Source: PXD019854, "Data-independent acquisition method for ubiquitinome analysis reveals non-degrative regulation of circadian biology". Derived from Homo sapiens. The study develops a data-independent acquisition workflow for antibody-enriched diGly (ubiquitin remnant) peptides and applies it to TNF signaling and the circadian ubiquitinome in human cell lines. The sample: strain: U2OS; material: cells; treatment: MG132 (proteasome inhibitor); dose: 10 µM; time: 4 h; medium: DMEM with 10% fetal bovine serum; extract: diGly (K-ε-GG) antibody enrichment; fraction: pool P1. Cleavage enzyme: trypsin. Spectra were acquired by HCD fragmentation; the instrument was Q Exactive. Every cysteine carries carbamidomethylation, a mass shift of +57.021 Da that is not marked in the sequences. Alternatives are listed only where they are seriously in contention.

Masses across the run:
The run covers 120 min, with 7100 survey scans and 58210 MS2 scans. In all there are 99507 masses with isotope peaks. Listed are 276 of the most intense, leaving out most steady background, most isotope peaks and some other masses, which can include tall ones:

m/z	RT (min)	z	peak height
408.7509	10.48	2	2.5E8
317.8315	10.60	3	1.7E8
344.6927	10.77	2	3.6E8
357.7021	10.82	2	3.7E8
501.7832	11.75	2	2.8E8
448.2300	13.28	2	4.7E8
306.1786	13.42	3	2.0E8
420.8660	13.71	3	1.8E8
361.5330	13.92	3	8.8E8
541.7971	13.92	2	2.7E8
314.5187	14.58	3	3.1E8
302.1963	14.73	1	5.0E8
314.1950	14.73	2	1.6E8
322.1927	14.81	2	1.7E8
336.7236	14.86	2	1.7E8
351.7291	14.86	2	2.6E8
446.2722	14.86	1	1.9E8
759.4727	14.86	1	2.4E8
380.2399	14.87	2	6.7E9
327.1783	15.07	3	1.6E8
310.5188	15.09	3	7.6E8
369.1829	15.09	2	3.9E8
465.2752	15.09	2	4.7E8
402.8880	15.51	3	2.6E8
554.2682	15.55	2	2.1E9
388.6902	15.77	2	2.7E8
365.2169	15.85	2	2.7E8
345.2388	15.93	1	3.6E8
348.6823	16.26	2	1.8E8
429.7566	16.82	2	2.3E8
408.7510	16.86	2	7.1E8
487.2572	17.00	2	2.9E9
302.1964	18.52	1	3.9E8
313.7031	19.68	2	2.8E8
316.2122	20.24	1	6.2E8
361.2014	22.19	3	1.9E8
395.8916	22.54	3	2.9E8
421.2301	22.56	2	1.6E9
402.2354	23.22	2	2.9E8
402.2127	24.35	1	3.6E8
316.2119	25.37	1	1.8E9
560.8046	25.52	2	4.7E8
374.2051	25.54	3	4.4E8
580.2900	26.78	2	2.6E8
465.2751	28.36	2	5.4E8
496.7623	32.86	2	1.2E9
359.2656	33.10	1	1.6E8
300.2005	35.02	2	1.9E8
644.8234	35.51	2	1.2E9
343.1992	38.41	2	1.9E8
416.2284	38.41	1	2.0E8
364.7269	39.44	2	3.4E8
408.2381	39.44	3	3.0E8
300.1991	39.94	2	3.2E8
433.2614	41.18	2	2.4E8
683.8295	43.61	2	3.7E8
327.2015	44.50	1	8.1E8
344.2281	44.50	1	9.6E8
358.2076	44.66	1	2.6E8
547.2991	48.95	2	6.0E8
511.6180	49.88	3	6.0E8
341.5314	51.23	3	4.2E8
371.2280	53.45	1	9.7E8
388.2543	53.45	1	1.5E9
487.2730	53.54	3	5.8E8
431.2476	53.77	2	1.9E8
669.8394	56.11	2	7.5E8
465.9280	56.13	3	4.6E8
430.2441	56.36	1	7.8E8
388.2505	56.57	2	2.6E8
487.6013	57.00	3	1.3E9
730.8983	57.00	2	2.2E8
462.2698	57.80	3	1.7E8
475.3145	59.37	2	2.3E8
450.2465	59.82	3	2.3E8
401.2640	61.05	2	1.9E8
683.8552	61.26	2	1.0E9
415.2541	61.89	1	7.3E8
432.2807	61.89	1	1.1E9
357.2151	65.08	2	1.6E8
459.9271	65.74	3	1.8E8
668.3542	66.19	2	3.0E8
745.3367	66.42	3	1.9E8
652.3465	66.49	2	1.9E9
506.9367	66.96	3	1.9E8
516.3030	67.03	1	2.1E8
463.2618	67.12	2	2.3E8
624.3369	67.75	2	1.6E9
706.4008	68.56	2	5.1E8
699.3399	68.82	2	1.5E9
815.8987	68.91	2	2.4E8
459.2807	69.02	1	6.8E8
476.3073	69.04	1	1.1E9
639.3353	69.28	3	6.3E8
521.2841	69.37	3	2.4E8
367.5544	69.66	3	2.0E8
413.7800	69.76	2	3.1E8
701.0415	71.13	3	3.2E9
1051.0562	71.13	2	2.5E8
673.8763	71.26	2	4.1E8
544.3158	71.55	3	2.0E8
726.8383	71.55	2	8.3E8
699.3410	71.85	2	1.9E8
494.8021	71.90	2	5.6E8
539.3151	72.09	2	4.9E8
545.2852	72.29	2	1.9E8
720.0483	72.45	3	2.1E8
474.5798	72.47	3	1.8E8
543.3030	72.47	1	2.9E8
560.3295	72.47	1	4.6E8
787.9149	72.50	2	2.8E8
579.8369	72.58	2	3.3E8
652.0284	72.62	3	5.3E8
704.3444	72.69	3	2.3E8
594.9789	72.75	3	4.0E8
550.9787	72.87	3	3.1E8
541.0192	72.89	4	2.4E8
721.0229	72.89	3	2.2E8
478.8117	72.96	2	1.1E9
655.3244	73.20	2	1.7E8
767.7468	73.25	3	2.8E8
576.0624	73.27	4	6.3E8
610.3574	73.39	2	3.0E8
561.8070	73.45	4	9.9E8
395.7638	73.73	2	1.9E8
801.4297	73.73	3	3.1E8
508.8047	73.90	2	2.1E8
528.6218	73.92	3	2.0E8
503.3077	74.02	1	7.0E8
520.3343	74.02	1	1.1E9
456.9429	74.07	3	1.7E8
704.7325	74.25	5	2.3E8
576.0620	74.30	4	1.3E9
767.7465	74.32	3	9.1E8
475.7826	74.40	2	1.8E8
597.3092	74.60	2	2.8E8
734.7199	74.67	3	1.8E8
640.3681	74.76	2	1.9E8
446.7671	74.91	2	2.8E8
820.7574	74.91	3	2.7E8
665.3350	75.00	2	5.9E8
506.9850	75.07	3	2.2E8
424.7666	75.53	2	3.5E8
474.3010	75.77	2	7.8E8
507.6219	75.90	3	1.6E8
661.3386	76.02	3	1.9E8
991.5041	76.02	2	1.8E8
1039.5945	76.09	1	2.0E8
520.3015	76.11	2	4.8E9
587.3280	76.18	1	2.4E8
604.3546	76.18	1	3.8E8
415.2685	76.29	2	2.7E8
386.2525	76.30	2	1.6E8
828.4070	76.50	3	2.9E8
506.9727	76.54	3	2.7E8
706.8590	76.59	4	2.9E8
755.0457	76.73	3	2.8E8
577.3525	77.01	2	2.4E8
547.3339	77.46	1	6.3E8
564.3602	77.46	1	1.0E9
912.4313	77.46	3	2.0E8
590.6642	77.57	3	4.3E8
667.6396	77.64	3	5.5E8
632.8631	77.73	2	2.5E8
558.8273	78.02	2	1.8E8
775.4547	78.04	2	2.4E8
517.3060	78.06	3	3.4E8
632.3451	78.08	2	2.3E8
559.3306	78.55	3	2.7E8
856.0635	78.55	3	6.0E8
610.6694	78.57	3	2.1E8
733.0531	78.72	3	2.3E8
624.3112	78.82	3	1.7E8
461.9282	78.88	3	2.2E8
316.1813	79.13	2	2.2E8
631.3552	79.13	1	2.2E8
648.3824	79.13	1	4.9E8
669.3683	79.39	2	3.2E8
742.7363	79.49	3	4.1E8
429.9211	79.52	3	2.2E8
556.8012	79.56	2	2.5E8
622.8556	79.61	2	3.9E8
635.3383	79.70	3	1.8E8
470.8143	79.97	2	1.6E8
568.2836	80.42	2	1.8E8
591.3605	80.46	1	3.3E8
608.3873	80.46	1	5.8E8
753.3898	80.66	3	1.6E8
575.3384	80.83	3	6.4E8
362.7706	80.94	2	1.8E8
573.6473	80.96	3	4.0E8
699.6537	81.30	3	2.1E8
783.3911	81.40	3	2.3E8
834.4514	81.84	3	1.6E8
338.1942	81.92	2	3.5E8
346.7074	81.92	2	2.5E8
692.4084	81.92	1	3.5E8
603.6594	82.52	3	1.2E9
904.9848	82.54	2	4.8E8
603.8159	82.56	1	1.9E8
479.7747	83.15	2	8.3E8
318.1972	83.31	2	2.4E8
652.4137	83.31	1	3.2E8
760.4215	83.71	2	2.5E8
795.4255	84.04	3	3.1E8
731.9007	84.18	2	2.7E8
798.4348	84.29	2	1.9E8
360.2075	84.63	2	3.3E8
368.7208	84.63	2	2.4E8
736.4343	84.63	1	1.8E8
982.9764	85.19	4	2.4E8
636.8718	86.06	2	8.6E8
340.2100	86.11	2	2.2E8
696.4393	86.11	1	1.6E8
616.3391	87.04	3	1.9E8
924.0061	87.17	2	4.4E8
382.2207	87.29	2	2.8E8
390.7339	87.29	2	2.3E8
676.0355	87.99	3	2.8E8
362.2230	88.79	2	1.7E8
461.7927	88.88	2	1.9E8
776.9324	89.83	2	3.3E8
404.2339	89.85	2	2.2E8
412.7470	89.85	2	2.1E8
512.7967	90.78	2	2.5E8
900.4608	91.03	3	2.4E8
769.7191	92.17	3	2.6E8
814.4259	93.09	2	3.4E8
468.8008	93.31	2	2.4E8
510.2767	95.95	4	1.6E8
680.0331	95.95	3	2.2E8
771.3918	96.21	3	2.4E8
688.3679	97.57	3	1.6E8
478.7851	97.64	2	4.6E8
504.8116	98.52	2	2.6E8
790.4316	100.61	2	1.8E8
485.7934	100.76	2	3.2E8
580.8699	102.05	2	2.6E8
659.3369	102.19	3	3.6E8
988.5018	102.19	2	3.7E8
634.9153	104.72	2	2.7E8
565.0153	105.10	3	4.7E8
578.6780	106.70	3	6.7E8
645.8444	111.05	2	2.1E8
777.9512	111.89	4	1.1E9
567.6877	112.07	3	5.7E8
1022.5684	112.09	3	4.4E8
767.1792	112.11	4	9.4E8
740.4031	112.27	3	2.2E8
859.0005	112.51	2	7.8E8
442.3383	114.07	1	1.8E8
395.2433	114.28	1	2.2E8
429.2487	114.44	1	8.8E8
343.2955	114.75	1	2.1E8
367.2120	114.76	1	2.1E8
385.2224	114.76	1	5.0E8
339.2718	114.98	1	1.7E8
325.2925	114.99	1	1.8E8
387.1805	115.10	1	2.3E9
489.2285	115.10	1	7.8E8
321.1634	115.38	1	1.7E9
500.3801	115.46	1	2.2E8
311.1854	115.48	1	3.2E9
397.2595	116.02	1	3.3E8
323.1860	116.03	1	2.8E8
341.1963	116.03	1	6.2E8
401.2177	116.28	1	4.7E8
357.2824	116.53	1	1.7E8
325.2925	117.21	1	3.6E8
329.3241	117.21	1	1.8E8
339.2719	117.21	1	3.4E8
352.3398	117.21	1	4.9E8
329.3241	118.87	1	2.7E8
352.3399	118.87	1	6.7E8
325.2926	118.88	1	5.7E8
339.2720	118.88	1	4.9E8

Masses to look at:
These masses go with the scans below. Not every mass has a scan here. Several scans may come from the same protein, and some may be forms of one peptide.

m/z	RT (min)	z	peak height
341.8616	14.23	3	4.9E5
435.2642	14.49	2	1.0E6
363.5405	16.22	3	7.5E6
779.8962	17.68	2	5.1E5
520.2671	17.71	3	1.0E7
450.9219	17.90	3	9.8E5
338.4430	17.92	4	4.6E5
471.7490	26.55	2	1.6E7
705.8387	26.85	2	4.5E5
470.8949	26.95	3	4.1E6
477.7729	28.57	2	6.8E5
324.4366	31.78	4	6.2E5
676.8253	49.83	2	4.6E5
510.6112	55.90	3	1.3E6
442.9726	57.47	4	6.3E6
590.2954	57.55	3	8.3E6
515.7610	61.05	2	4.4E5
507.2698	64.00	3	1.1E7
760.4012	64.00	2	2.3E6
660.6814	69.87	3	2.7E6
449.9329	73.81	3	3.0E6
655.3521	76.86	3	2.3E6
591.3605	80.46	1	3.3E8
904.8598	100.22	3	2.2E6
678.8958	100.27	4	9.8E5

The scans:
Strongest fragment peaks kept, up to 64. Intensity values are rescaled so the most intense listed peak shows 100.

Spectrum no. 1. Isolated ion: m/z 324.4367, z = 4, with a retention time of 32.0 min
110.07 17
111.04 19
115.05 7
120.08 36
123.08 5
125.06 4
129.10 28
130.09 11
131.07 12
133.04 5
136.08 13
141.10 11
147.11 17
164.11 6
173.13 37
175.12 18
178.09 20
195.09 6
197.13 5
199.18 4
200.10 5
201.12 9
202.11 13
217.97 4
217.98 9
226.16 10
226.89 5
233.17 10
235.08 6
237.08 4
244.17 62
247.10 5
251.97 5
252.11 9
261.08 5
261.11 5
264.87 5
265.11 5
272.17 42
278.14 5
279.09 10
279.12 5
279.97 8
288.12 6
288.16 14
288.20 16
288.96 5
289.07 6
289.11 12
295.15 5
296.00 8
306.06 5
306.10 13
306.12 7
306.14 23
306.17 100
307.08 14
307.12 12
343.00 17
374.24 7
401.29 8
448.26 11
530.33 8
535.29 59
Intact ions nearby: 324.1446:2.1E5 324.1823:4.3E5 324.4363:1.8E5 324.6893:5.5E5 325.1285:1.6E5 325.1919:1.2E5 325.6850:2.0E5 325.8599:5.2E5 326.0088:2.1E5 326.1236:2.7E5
Peaks accounted for: none made
ID: unknown

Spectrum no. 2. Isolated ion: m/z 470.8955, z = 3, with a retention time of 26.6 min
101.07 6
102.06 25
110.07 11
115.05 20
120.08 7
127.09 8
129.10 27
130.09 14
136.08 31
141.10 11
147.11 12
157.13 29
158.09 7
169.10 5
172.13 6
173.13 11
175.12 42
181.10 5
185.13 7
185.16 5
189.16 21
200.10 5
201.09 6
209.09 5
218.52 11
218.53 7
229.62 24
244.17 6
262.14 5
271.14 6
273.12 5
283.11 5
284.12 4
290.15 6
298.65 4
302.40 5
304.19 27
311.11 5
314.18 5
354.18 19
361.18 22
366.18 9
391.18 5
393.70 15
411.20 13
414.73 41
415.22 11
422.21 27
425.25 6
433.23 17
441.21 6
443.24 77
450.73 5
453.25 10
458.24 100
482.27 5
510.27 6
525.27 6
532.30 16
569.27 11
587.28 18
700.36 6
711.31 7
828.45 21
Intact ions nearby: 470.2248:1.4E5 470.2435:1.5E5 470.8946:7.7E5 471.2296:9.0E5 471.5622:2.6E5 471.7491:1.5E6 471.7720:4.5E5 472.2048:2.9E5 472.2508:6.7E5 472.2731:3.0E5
Peaks accounted for: 102.06 (immonium E) | 136.08 (immonium Y) | 158.09 (y1-NH3) | 175.12 (y1) | 181.10 (y3++) | 229.62 (y4++) | 273.12 (y2-NH3) | 284.12 (internal-PAD) | 290.15 (y2) | 314.18 (b2) | 361.18 (y3) | 441.21 (y4-NH3) | 458.24 (y4) | 569.27 (y5-H2O) | 587.28 (y5) | 700.36 (y6) | 711.31 (b5)
ID: AK(gg)M(ox)YSIEPADR
Posterior probability: 99%

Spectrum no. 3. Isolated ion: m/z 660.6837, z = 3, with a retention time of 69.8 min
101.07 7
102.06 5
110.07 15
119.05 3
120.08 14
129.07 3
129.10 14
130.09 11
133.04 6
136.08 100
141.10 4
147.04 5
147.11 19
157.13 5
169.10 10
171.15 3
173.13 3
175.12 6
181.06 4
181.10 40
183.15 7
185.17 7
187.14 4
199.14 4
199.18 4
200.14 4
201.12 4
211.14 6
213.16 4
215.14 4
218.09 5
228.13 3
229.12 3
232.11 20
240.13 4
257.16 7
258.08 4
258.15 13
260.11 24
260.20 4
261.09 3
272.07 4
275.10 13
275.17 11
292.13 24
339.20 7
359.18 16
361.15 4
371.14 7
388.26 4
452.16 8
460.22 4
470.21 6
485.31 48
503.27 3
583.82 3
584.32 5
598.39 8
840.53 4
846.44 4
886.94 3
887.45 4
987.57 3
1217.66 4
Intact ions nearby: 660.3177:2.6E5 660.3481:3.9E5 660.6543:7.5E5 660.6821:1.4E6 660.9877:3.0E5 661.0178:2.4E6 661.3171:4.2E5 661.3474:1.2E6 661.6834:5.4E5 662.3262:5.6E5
Peaks accounted for: 101.07 (immonium Q) | 102.06 (immonium E) | 129.10 (y1-H2O) | 130.09 (y1-NH3) | 133.04 (immonium C(cam)) | 136.08 (immonium Y) | 147.11 (y1) | 171.15 (internal-VV-CO) | 183.15 (internal-LP-CO) | 185.17 (internal-VL-CO) | 187.14 (internal-LT-CO) | 199.14 (internal-VV) | 211.14 (internal-LP) | 213.16 (internal-VL) | 215.14 (internal-LT) | 232.11 (internal-CV-CO) | 257.16 (y2-H2O) | 258.15 (y2-NH3) | 260.11 (internal-CV) | 275.10 (b2-NH3) | 275.17 (y2) | 292.13 (b2) | 339.20 (internal-PLQ) | 359.18 (internal-CVV) | 388.26 (y3) | 452.16 (b3) | 485.31 (y4) | 503.27 (internal-M(ox)K(gg)L) | 598.39 (y5) | 840.53 (y6) | 987.57 (y7) | 1217.66 (y9)
ID: YQCVVLTEM(ox)K(gg)LPLQK
Posterior probability: 99%

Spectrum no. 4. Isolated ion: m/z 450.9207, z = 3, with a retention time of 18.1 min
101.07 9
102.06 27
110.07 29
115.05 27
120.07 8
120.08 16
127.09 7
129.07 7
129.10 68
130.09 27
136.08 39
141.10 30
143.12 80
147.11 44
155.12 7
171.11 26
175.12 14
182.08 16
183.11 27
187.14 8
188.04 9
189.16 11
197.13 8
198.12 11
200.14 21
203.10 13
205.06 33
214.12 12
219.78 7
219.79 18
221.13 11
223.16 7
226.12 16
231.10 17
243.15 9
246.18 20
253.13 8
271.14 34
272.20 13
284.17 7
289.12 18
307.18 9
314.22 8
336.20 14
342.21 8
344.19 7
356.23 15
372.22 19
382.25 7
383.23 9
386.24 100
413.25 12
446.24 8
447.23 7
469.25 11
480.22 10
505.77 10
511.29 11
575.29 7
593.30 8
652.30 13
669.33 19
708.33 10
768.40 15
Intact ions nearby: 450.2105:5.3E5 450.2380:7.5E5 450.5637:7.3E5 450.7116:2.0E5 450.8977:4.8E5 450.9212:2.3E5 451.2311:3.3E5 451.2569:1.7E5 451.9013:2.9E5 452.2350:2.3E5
Peaks accounted for: 101.07 (immonium Q) | 102.06 (immonium E) | 110.07 (immonium H) | 129.10 (y1-H2O) | 130.09 (y1-NH3) | 143.12 (a2) | 147.11 (y1) | 171.11 (b2) | 284.17 (y2) | 413.25 (internal-AVK(gg)) | 469.25 (y4) | 505.77 (y8++) | 652.30 (y6-NH3) | 669.33 (y6) | 768.40 (y7)
ID: AVAVK(gg)VAEGQHK
Posterior probability: 99%

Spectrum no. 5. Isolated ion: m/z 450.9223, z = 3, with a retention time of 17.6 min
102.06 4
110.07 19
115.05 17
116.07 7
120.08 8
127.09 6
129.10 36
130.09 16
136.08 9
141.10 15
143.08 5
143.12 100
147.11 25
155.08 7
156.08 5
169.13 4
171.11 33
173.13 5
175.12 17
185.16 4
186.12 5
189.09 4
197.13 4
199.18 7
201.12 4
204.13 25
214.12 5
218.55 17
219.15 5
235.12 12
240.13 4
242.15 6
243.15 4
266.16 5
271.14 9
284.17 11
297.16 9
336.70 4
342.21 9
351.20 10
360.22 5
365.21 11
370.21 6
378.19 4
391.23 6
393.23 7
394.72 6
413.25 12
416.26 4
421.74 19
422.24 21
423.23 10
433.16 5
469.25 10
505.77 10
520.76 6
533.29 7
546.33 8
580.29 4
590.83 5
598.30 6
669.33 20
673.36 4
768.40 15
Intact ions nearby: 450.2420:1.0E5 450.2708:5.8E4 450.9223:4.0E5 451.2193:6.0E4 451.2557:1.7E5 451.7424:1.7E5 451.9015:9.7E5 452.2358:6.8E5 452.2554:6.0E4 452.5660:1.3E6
The same precursor as scan 4. Recurring here: that scan's b2, y1, y2, y4, y6, y7 and y8++.
Peaks accounted for: 102.06 (immonium E) | 110.07 (immonium H) | 129.10 (y1-H2O) | 130.09 (y1-NH3) | 143.12 (a2) | 147.11 (y1) | 171.11 (b2) | 242.15 (b3) | 266.16 (y2-H2O) | 284.17 (y2) | 413.25 (internal-AVK(gg)) | 469.25 (y4) | 505.77 (y8++) | 580.29 (y5-H2O) | 590.83 (y10++) | 598.30 (y5) | 669.33 (y6) | 768.40 (y7)
ID: AVAVK(gg)VAEGQHK
Posterior probability: 99%

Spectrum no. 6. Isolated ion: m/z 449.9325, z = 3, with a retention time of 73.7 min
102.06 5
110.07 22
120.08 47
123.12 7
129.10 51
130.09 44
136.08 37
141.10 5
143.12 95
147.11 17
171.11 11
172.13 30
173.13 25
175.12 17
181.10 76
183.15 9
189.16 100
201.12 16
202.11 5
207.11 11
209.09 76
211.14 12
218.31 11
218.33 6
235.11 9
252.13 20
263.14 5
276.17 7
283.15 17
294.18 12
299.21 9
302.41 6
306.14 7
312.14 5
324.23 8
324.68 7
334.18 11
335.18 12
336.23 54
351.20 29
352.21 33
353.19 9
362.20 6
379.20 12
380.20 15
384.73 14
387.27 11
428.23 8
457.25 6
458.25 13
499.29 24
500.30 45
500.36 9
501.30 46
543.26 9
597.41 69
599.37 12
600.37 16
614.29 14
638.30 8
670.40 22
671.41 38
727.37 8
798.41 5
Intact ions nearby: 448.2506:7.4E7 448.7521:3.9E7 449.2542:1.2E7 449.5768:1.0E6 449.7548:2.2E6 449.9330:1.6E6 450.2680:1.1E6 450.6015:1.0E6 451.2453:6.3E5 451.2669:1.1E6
Peaks accounted for: 120.08 (immonium F) | 175.12 (y1) | 299.21 (y5++) | 387.27 (y3) | 500.36 (y4) | 597.41 (y5) | 638.30 (b4)
ID: FK(gg)M(ox)TIPLLVR
Posterior probability: 90%

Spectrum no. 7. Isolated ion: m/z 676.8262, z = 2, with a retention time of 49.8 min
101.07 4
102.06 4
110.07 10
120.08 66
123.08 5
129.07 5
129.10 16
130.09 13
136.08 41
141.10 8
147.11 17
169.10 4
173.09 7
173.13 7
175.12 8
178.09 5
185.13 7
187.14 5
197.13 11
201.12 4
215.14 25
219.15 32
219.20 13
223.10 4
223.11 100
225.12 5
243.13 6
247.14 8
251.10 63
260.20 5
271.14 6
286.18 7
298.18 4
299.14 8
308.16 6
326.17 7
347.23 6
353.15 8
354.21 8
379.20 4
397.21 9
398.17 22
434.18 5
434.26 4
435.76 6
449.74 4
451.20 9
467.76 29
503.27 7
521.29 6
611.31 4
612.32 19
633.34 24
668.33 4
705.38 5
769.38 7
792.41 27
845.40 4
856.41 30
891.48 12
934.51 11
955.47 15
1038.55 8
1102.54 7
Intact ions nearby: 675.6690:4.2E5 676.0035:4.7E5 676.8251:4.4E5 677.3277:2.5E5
Peaks accounted for: 120.08 (immonium F) | 129.10 (y1-H2O) | 130.09 (y1-NH3) | 136.08 (immonium Y) | 147.11 (y1) | 173.13 (internal-SI-CO) | 201.12 (internal-SI) | 219.15 (internal-FV-CO) | 223.11 (a2) | 247.14 (internal-FV) | 251.10 (b2) | 260.20 (y2) | 347.23 (y3) | 398.17 (b3) | 434.26 (y4) | 521.29 (y5) | 668.33 (y6) | 705.38 (y7-CH4SO) | 769.38 (y7) | 792.41 (y8-CH4SO) | 856.41 (y8) | 891.48 (y9-CH4SO) | 955.47 (y9) | 1038.55 (y10-CH4SO) | 1102.54 (y10)
ID: SYFVSTM(ox)SSSIK
Posterior probability: 99%

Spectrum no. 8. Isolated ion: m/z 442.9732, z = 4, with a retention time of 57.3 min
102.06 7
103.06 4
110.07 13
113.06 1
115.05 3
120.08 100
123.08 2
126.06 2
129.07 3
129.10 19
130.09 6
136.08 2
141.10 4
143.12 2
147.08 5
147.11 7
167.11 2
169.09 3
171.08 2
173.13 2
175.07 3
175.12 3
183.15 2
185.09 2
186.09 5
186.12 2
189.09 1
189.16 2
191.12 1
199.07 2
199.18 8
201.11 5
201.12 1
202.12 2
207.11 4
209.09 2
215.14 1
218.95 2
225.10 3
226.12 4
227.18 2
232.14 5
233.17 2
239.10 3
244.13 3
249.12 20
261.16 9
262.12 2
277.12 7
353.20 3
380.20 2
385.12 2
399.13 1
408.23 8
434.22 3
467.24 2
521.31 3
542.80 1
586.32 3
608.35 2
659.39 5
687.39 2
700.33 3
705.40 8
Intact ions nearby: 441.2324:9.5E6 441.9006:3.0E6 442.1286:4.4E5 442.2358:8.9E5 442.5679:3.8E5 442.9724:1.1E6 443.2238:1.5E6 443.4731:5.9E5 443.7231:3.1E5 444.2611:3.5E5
Peaks accounted for: 102.06 (immonium E) | 110.07 (immonium H) | 120.08 (immonium F) | 129.10 (y1-H2O) | 130.09 (y1-NH3) | 147.08 (internal-SS-CO) | 147.11 (y1) | 173.13 (internal-SL-CO) | 175.07 (internal-SS) | 185.09 (internal-PS) | 201.12 (internal-SL) | 225.10 (internal-SH) | 244.13 (y2-NH3) | 249.12 (a2) | 261.16 (y2) | 262.12 (internal-FN) | 277.12 (b2) | 353.20 (y6++) | 380.20 (internal-HK(gg)) | 408.23 (y3) | 467.24 (internal-SHK(gg)) | 521.31 (y4) | 542.80 (y8++) | 586.32 (y9++) | 608.35 (y5) | 687.39 (y6-H2O) | 705.40 (y6)
ID: FESSFSHK(gg)PSLFNK
Posterior probability: 99%

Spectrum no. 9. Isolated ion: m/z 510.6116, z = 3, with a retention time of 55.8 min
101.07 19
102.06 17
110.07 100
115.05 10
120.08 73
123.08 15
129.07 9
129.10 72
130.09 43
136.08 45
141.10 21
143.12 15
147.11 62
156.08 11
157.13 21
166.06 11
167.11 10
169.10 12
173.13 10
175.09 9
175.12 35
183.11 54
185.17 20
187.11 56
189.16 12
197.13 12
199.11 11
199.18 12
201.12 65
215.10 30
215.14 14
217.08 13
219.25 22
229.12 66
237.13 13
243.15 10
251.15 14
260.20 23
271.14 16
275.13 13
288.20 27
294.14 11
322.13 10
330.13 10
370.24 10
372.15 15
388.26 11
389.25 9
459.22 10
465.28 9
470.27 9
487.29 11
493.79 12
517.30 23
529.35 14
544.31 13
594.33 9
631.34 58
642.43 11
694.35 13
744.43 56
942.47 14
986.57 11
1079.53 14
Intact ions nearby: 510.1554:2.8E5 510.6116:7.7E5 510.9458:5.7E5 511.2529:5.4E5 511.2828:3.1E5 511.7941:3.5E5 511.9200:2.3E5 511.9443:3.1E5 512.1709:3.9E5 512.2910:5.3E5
Peaks accounted for: 101.07 (immonium Q) | 102.06 (immonium E) | 129.10 (y1-H2O) | 130.09 (y1-NH3) | 147.11 (y1) | 201.12 (a2) | 229.12 (b2) | 260.20 (y2) | 330.13 (internal-DVD) | 370.24 (y3-H2O) | 372.15 (internal-NEQ) | 388.26 (y3) | 459.22 (internal-DTK(gg)) | 470.27 (internal-K(gg)LN) | 493.79 (y7++) | 517.30 (y4) | 544.31 (y8++) | 631.34 (y5) | 744.43 (y6) | 986.57 (y7)
ID: LDVDTK(gg)LNEQLK
Posterior probability: 99%

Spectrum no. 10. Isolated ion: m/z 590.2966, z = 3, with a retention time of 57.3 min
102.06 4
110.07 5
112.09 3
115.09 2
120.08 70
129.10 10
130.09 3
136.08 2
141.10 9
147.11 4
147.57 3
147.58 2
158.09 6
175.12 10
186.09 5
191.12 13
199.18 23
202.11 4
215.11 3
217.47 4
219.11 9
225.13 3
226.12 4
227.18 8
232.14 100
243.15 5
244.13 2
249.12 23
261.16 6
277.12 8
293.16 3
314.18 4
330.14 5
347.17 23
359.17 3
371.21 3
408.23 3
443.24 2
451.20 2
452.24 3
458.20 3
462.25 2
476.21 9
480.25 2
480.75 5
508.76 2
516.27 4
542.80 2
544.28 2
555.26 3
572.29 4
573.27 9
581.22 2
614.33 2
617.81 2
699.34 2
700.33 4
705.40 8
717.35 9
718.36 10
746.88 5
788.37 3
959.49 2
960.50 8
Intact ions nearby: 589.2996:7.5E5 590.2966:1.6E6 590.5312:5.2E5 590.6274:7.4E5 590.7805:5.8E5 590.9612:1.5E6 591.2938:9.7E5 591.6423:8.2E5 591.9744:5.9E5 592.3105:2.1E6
The same neutral mass as scan 8, at another charge and at about the same time. The peaks in common include scan 8's b2, y1, y2, y3, y6 and y8++.
Peaks accounted for: 102.06 (immonium E) | 110.07 (immonium H) | 120.08 (immonium F) | 129.10 (y1-H2O) | 130.09 (y1-NH3) | 147.11 (y1) | 243.15 (y2-H2O) | 244.13 (y2-NH3) | 249.12 (a2) | 261.16 (y2) | 277.12 (b2) | 408.23 (y3) | 542.80 (y8++) | 705.40 (y6) | 746.88 (y12++)
ID: FESSFSHK(gg)PSLFNK
Posterior probability: 90%

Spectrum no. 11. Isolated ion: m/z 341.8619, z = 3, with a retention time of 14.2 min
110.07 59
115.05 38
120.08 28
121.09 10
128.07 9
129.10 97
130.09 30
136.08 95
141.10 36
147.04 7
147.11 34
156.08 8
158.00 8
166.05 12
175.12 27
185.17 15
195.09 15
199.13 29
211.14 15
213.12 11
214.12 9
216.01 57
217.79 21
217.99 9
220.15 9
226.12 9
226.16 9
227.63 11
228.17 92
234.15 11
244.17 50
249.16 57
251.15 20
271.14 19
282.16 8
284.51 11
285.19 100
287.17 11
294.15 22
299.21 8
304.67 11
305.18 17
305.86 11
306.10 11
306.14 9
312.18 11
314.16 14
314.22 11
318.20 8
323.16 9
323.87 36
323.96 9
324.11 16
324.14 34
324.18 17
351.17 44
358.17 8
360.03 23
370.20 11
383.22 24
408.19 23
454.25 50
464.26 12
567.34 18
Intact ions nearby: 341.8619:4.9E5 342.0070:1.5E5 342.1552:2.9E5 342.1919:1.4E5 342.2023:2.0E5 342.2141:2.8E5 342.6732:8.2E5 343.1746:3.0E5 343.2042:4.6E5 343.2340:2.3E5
Peaks accounted for: 110.07 (immonium H) | 175.12 (y1) | 227.63 (y4++) | 312.18 (y2) | 358.17 (b2) | 383.22 (y3) | 454.25 (y4) | 567.34 (y5)
ID: DK(gg)VLAAHR
Posterior probability: 90%

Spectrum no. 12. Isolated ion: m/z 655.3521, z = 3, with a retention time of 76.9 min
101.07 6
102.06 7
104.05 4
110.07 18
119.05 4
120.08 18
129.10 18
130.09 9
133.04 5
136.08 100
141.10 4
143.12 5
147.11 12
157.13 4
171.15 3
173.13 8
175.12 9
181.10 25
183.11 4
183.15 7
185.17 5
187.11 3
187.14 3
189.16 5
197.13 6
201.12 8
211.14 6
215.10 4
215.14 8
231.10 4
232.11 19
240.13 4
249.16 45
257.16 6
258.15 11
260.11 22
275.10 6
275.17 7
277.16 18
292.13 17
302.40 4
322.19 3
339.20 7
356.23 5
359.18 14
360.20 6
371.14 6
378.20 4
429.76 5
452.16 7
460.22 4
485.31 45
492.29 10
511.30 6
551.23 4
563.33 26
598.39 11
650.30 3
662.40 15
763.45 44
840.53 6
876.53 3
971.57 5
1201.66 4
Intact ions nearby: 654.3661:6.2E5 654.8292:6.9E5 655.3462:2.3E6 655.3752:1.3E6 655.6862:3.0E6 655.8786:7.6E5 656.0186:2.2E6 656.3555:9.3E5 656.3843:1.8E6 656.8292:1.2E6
Compared with scan 3, the neutral mass is about 15.99 Da lighter. Recurring here: that scan's b2, b3, y1, y2, y4, y5 and y6. Shifted by that mass: that scan's y7 to 971.57, y9 to 1201.66.
Peaks accounted for: 101.07 (immonium Q) | 102.06 (immonium E) | 104.05 (immonium M) | 129.10 (y1-H2O) | 130.09 (y1-NH3) | 133.04 (immonium C(cam)) | 136.08 (immonium Y) | 147.11 (y1) | 257.16 (y2-H2O) | 258.15 (y2-NH3) | 275.10 (b2-NH3) | 275.17 (y2) | 292.13 (b2) | 339.20 (internal-PLQ) | 359.18 (internal-CVV) | 452.16 (b3) | 485.31 (y4) | 551.23 (b4) | 598.39 (y5) | 650.30 (b5) | 840.53 (y6) | 971.57 (y7) | 1201.66 (y9)
ID: YQCVVLTEMK(gg)LPLQK
Posterior probability: 99%

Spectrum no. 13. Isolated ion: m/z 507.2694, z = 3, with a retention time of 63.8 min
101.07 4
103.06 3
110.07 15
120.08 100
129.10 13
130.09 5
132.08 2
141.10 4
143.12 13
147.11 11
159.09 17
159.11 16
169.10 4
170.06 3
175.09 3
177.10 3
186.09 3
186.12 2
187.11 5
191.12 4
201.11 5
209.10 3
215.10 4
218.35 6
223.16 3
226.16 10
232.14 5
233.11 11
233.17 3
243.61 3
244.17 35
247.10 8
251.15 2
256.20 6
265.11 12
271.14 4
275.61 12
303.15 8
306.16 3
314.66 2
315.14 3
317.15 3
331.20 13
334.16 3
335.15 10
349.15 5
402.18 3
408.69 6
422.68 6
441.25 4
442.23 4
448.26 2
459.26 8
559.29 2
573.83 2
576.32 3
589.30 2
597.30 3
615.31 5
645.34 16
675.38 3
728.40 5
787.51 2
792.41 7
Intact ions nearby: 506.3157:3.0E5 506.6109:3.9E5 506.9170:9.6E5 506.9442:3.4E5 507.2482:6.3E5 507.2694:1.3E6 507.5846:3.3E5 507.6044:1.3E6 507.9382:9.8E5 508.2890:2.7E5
Peaks accounted for: 101.07 (immonium Q) | 120.08 (immonium F) | 129.10 (y1-H2O) | 130.09 (y1-NH3) | 147.11 (y1) | 159.09 (immonium W) | 226.16 (y2-H2O) | 244.17 (y2) | 306.16 (internal-FW-CO) | 314.66 (y5-NH3++) | 315.14 (internal-WQ) | 331.20 (y3) | 334.16 (internal-FW) | 402.18 (internal-WQS) | 441.25 (y4-H2O) | 442.23 (y4-NH3) | 459.26 (y4) | 597.30 (b5-H2O) | 615.31 (b5) | 645.34 (y5) | 728.40 (b6) | 792.41 (y6)
ID: LK(gg)DGSLFWQSPK
Posterior probability: 99%

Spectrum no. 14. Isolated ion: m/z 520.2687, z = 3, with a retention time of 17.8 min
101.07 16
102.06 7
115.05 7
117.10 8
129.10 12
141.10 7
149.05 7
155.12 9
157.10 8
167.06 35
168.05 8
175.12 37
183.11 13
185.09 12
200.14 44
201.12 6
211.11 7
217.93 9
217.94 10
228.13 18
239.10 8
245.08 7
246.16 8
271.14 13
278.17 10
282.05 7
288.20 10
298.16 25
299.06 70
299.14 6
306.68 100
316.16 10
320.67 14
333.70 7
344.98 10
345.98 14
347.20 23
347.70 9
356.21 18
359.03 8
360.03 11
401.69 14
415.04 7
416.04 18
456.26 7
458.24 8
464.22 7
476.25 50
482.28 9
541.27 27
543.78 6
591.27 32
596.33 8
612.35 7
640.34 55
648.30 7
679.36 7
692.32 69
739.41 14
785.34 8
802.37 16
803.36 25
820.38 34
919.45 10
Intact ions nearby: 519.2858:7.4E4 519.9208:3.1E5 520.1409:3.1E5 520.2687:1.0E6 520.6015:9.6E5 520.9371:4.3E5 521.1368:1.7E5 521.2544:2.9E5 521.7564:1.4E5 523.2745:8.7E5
Peaks accounted for: 101.07 (immonium Q) | 102.06 (immonium E) | 157.10 (a2) | 175.12 (y1) | 185.09 (b2) | 200.14 (internal-VQ-CO) | 228.13 (internal-VQ) | 245.08 (internal-DE) | 246.16 (y2) | 271.14 (b4++) | 299.14 (b3) | 320.67 (b5++) | 347.20 (y3) | 401.69 (y7-H2O++) | 456.26 (internal-NK(gg)V) | 458.24 (y4-H2O) | 476.25 (y4) | 541.27 (b4) | 591.27 (y5) | 612.35 (a5) | 640.34 (b5) | 692.32 (y6) | 739.41 (b6) | 802.37 (y7-H2O) | 803.36 (y7-NH3) | 820.38 (y7) | 919.45 (y8)
ID: PSNK(gg)VVQTDETAR
Posterior probability: 99%

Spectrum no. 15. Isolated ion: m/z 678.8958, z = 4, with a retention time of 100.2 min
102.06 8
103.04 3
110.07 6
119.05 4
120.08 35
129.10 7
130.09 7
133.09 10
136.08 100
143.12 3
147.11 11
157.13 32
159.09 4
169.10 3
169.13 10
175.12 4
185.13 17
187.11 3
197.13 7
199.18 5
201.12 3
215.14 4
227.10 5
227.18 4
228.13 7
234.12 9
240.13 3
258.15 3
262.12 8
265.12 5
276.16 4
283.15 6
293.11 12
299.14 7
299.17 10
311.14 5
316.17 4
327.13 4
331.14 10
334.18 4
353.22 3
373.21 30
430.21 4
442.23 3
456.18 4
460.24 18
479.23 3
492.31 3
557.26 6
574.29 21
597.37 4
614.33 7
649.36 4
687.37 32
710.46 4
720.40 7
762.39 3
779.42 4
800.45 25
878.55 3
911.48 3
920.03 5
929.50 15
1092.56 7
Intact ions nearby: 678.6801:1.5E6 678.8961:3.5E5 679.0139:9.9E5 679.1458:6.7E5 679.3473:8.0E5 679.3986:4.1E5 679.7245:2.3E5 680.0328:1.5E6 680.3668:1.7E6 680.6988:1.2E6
Peaks accounted for: 102.06 (immonium E) | 129.10 (y1-H2O) | 130.09 (y1-NH3) | 147.11 (y1) | 157.13 (a2) | 185.13 (b2) | 597.37 (b5) | 649.36 (y5) | 710.46 (b6) | 720.40 (y6) | 878.55 (b8)
ID: IAGK(gg)IIPAIATTTATVSGLVALEM(ox)IK
Posterior probability: 90%

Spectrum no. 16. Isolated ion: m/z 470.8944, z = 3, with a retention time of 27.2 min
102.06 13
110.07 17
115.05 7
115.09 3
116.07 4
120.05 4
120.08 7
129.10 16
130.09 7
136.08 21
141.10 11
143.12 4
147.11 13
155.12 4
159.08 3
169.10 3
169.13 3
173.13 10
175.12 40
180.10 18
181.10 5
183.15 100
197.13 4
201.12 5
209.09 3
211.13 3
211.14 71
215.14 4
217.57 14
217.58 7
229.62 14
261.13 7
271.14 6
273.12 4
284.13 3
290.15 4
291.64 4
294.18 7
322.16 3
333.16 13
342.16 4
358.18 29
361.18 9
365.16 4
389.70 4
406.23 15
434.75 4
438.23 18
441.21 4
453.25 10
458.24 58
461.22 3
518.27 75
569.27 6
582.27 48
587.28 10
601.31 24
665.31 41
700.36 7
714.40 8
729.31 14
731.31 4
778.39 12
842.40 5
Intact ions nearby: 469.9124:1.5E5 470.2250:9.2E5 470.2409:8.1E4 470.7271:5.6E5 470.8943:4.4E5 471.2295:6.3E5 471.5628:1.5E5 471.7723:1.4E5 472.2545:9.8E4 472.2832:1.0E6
Same precursor as scan 2. Recurring here: scan 2's y1, y2, y3, y3++, y4, y4++, y5 and y6.
Peaks accounted for: 102.06 (immonium E) | 136.08 (immonium Y) | 175.12 (y1) | 181.10 (y3++) | 229.62 (y4++) | 273.12 (y2-NH3) | 284.13 (internal-PAD) | 290.15 (y2) | 361.18 (y3) | 441.21 (y4-NH3) | 458.24 (y4) | 461.22 (b3) | 569.27 (y5-H2O) | 587.28 (y5) | 700.36 (y6)
ID: AK(gg)M(ox)YSIEPADR
Posterior probability: 99%

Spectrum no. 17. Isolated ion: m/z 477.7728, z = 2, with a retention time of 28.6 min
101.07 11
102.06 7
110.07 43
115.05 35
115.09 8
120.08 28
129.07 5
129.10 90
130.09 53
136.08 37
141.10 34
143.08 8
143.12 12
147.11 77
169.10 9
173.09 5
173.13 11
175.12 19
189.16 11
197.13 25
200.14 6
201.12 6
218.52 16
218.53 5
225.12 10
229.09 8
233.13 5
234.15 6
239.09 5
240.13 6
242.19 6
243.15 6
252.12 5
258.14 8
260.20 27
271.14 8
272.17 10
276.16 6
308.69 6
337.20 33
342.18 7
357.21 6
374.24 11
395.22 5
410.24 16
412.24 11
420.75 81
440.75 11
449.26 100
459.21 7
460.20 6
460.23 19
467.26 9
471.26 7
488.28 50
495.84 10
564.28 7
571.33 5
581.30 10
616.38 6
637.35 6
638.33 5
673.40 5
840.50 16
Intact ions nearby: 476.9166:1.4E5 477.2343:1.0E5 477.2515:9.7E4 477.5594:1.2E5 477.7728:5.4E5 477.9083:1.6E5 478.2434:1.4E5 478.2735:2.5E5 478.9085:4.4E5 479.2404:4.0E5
Peaks accounted for: 101.07 (immonium Q) | 129.10 (y1-H2O) | 130.09 (y1-NH3) | 147.11 (y1) | 197.13 (a2) | 225.12 (b2) | 242.19 (y2-H2O) | 260.20 (y2) | 342.18 (internal-NNL) | 357.21 (y3-NH3) | 374.24 (y3) | 467.26 (b3) | 471.26 (y4-NH3) | 488.28 (y4) | 564.28 (b4-NH3) | 581.30 (b4)
ID: (pyro)-QLK(gg)NNLK
Posterior probability: 85%

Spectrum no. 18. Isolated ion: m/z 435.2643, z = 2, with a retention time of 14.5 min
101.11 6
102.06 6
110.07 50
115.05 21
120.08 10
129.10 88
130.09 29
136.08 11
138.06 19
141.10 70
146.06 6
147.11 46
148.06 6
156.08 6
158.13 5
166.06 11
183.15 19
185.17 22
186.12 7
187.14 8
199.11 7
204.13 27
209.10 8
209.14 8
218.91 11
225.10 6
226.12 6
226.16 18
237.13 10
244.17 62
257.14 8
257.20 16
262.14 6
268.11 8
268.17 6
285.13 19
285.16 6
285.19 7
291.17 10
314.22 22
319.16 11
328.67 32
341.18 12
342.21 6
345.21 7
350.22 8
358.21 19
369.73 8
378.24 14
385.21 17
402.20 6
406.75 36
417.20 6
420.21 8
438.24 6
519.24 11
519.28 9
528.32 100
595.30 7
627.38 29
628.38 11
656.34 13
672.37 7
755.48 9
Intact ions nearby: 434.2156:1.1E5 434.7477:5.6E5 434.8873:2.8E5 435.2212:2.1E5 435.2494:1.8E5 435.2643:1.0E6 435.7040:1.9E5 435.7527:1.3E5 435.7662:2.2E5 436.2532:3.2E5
Peaks accounted for: 101.11 (immonium K) | 129.10 (y1-H2O) | 130.09 (y1-NH3) | 147.11 (y1) | 226.16 (y2-H2O) | 244.17 (y2) | 285.16 (internal-GIN) | 314.22 (a2) | 341.18 (y3-NH3) | 342.21 (b2) | 358.21 (y3) | 528.32 (y5) | 627.38 (y6)
ID: K(gg)VGINPK
Posterior probability: 99%

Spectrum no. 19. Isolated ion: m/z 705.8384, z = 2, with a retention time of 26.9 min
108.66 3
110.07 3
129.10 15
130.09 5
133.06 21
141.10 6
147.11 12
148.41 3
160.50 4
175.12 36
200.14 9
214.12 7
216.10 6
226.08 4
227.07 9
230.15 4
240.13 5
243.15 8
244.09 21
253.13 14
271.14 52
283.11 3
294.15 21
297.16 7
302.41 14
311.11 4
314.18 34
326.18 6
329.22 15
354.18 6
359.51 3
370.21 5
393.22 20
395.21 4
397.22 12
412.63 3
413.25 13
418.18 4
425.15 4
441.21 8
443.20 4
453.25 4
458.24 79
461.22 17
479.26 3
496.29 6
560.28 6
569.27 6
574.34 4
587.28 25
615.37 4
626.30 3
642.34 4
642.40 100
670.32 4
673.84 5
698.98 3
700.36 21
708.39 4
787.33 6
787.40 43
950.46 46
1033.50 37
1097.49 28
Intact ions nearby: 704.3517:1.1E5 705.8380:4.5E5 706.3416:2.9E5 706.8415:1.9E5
The same neutral mass as scan 16, in a different charge state and at about the same time. Shared peaks include scan 16's b3, y1, y4, y5 and y6.
Peaks accounted for: 175.12 (y1) | 283.11 (internal-M(ox)Y-CO) | 297.16 (b2-NH3) | 311.11 (internal-M(ox)Y) | 314.18 (b2) | 397.22 (b3-CH4SO) | 441.21 (y4-NH3) | 443.20 (b3-H2O) | 458.24 (y4) | 461.22 (b3) | 560.28 (b4-CH4SO) | 569.27 (y5-H2O) | 587.28 (y5) | 670.32 (y10++) | 673.84 (precursor-CH4SO++) | 700.36 (y6) | 787.40 (y7) | 950.46 (y8) | 1033.50 (y9-CH4SO) | 1097.49 (y9)
ID: AK(gg)M(ox)YSIEPADR
Posterior probability: 99%

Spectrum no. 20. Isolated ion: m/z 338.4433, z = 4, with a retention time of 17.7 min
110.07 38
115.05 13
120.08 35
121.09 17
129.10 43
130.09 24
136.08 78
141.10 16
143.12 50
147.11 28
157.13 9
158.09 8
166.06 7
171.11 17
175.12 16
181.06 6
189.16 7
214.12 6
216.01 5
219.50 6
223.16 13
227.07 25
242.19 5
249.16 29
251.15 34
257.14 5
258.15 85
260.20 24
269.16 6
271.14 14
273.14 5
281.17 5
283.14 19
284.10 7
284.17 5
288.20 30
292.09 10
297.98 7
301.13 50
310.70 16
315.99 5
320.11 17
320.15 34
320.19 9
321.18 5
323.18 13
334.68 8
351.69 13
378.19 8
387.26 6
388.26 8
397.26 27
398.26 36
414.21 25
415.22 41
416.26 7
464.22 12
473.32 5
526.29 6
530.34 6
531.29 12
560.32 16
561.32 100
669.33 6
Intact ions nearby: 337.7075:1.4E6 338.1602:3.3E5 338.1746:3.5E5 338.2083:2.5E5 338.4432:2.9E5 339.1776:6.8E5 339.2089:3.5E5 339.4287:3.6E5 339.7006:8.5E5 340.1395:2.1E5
Same neutral mass as scan 5, at another charge and at about the same time. The peaks in common include that scan's b2, y1, y2 and y6.
Peaks accounted for: 110.07 (immonium H) | 129.10 (y1-H2O) | 130.09 (y1-NH3) | 143.12 (a2) | 147.11 (y1) | 171.11 (b2) | 284.17 (y2) | 669.33 (y6)
ID: AVAVK(gg)VAEGQHK
Posterior probability: 90%

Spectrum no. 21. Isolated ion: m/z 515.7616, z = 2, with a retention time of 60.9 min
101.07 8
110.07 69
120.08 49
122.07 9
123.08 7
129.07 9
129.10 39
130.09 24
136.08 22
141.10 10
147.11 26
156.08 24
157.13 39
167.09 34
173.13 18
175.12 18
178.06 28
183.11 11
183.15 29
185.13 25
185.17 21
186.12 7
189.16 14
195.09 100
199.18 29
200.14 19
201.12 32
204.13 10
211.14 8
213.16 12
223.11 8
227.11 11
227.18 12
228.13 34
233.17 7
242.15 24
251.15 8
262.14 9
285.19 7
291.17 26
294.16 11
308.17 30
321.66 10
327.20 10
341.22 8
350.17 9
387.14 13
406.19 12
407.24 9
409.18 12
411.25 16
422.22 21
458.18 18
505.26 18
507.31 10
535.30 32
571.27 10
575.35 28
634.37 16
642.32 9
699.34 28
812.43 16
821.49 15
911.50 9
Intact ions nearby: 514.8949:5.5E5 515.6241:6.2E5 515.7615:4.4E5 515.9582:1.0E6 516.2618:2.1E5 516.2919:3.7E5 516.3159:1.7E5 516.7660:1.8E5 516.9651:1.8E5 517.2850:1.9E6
Peaks accounted for: 110.07 (immonium H) | 120.08 (immonium F) | 156.08 (y1) | 157.13 (a2) | 185.13 (b2) | 227.11 (y2) | 242.15 (b3) | 387.14 (y3) | 458.18 (y4) | 571.27 (y5)
ID: LAGAFLACAH
Posterior probability: 95%

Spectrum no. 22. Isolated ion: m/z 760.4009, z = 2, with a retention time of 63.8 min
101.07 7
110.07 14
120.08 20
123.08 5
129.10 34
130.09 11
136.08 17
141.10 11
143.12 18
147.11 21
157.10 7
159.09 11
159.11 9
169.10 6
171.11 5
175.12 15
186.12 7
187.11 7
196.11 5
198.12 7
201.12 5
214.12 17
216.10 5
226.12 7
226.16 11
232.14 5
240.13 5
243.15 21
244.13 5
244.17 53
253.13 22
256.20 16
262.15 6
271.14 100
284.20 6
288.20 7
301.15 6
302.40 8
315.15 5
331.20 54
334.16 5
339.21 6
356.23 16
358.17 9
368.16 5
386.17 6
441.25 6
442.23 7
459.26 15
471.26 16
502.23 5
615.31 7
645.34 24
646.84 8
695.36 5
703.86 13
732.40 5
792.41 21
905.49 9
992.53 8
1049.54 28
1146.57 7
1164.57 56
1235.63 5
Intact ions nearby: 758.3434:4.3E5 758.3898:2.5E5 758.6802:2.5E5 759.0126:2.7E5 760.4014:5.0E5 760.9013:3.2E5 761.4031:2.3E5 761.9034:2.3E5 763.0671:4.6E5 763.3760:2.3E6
The same neutral mass as scan 13, at another charge and at about the same time. Shared peaks include scan 13's b5, y1, y2, y3, y4, y5 and y6.
Peaks accounted for: 101.07 (immonium Q) | 120.08 (immonium F) | 129.10 (y1-H2O) | 130.09 (y1-NH3) | 147.11 (y1) | 159.09 (immonium W) | 201.12 (internal-SL) | 216.10 (internal-QS) | 226.16 (y2-H2O) | 244.17 (y2) | 315.15 (internal-WQ) | 331.20 (y3) | 334.16 (internal-FW) | 339.21 (b2-NH3) | 356.23 (b2) | 358.17 (internal-K(gg)D) | 441.25 (y4-H2O) | 442.23 (y4-NH3) | 459.26 (y4) | 471.26 (b3) | 502.23 (internal-K(gg)DGS) | 615.31 (b5) | 645.34 (y5) | 703.86 (y11++) | 792.41 (y6) | 905.49 (y7) | 992.53 (y8) | 1049.54 (y9) | 1146.57 (y10-H2O) | 1164.57 (y10)
ID: LK(gg)DGSLFWQSPK
Posterior probability: 99%

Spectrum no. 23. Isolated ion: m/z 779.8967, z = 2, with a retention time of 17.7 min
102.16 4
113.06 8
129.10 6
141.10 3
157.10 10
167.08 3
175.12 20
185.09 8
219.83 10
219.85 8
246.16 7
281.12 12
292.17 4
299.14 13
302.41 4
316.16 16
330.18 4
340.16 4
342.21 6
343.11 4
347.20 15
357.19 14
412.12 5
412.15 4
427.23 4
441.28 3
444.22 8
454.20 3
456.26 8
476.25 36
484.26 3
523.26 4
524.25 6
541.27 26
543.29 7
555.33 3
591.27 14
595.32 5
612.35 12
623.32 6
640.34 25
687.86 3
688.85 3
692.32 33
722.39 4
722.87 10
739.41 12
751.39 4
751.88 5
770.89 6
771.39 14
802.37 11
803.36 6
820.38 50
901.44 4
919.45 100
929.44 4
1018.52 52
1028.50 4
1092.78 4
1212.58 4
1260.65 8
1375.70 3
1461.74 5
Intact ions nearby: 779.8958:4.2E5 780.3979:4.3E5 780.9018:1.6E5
The same neutral mass as scan 14, at another charge and at about the same time. The peaks in common include that scan's y1, y2, y3, y4, y5, y6, y7 and y8.
Peaks accounted for: 157.10 (a2) | 167.08 (b2-H2O) | 175.12 (y1) | 185.09 (b2) | 246.16 (y2) | 281.12 (b3-H2O) | 299.14 (b3) | 330.18 (y3-NH3) | 342.21 (internal-K(gg)V) | 347.20 (y3) | 357.19 (internal-NK(gg)) | 441.28 (internal-K(gg)VV) | 444.22 (internal-SNK(gg)) | 456.26 (internal-NK(gg)V) | 476.25 (y4) | 523.26 (b4-H2O) | 524.25 (b4-NH3) | 541.27 (b4) | 543.29 (internal-SNK(gg)V) | 555.33 (internal-NK(gg)VV) | 591.27 (y5) | 612.35 (a5) | 623.32 (b5-NH3) | 640.34 (b5) | 687.86 (y11++) | 692.32 (y6) | 722.39 (b6-NH3) | 739.41 (b6) | 770.89 (precursor-H2O++) | 771.39 (precursor-NH3++) | 802.37 (y7-H2O) | 803.36 (y7-NH3) | 820.38 (y7) | 901.44 (y8-H2O) | 919.45 (y8) | 1018.52 (y9) | 1212.58 (b10) | 1260.65 (y10) | 1461.74 (y12)
ID: PSNK(gg)VVQTDETAR
Posterior probability: 99%

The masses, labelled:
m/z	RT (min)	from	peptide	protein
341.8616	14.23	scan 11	DK(gg)VLAAHR	LONP2
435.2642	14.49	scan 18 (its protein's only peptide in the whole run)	K(gg)VGINPK	UGCG (rests on one peptide)
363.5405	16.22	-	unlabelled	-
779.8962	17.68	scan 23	PSNK(gg)VVQTDETAR	UBA6
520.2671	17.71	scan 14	PSNK(gg)VVQTDETAR	UBA6
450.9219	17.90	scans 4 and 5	AVAVK(gg)VAEGQHK	LONP2
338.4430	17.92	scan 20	AVAVK(gg)VAEGQHK	LONP2
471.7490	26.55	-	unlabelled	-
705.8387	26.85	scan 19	AK(gg)M(ox)YSIEPADR	UBA6
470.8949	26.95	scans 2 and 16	AK(gg)M(ox)YSIEPADR	UBA6
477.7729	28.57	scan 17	(pyro)-QLK(gg)NNLK	LONP2
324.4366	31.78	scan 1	unlabelled	-
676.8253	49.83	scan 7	SYFVSTM(ox)SSSIK	MACROH2A1
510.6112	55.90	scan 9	LDVDTK(gg)LNEQLK	DDX54
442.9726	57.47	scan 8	FESSFSHK(gg)PSLFNK	UBA6
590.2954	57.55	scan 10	FESSFSHK(gg)PSLFNK	UBA6
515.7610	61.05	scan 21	LAGAFLACAH	COQ8B
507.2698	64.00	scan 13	LK(gg)DGSLFWQSPK	UBA6
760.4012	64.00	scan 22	LK(gg)DGSLFWQSPK	UBA6
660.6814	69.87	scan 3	YQCVVLTEM(ox)K(gg)LPLQK	UBA6
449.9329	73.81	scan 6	FK(gg)M(ox)TIPLLVR	LONP2
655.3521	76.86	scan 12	YQCVVLTEMK(gg)LPLQK	UBA6
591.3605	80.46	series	probably an ethoxylated polymer, one of a series 44.026 Da apart in neutral mass	-
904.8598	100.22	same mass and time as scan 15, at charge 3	IAGK(gg)IIPAIATTTATVSGLVALEM(ox)IK	UBA6
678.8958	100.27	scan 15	IAGK(gg)IIPAIATTTATVSGLVALEM(ox)IK	UBA6

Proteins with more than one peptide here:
- Scans 2, 3, 8, 10, 12, 13, 14, 15, 16, 19, 22 and 23: 6 peptides of Ubiquitin-like modifier-activating enzyme 6 (UBA6, A0AVT1). These scans cover residues 154-168, 645-658, 728-739, 797-809, 870-880 and 886-911 of its 1052 residues.
- Scans 4, 5, 6, 11, 17 and 20: 4 peptides of Lon protease homolog 2, peroxisomal (LONP2, Q86WA8). These scans cover residues 211-220, 361-367, 574-585 and 785-792 of its 852 residues.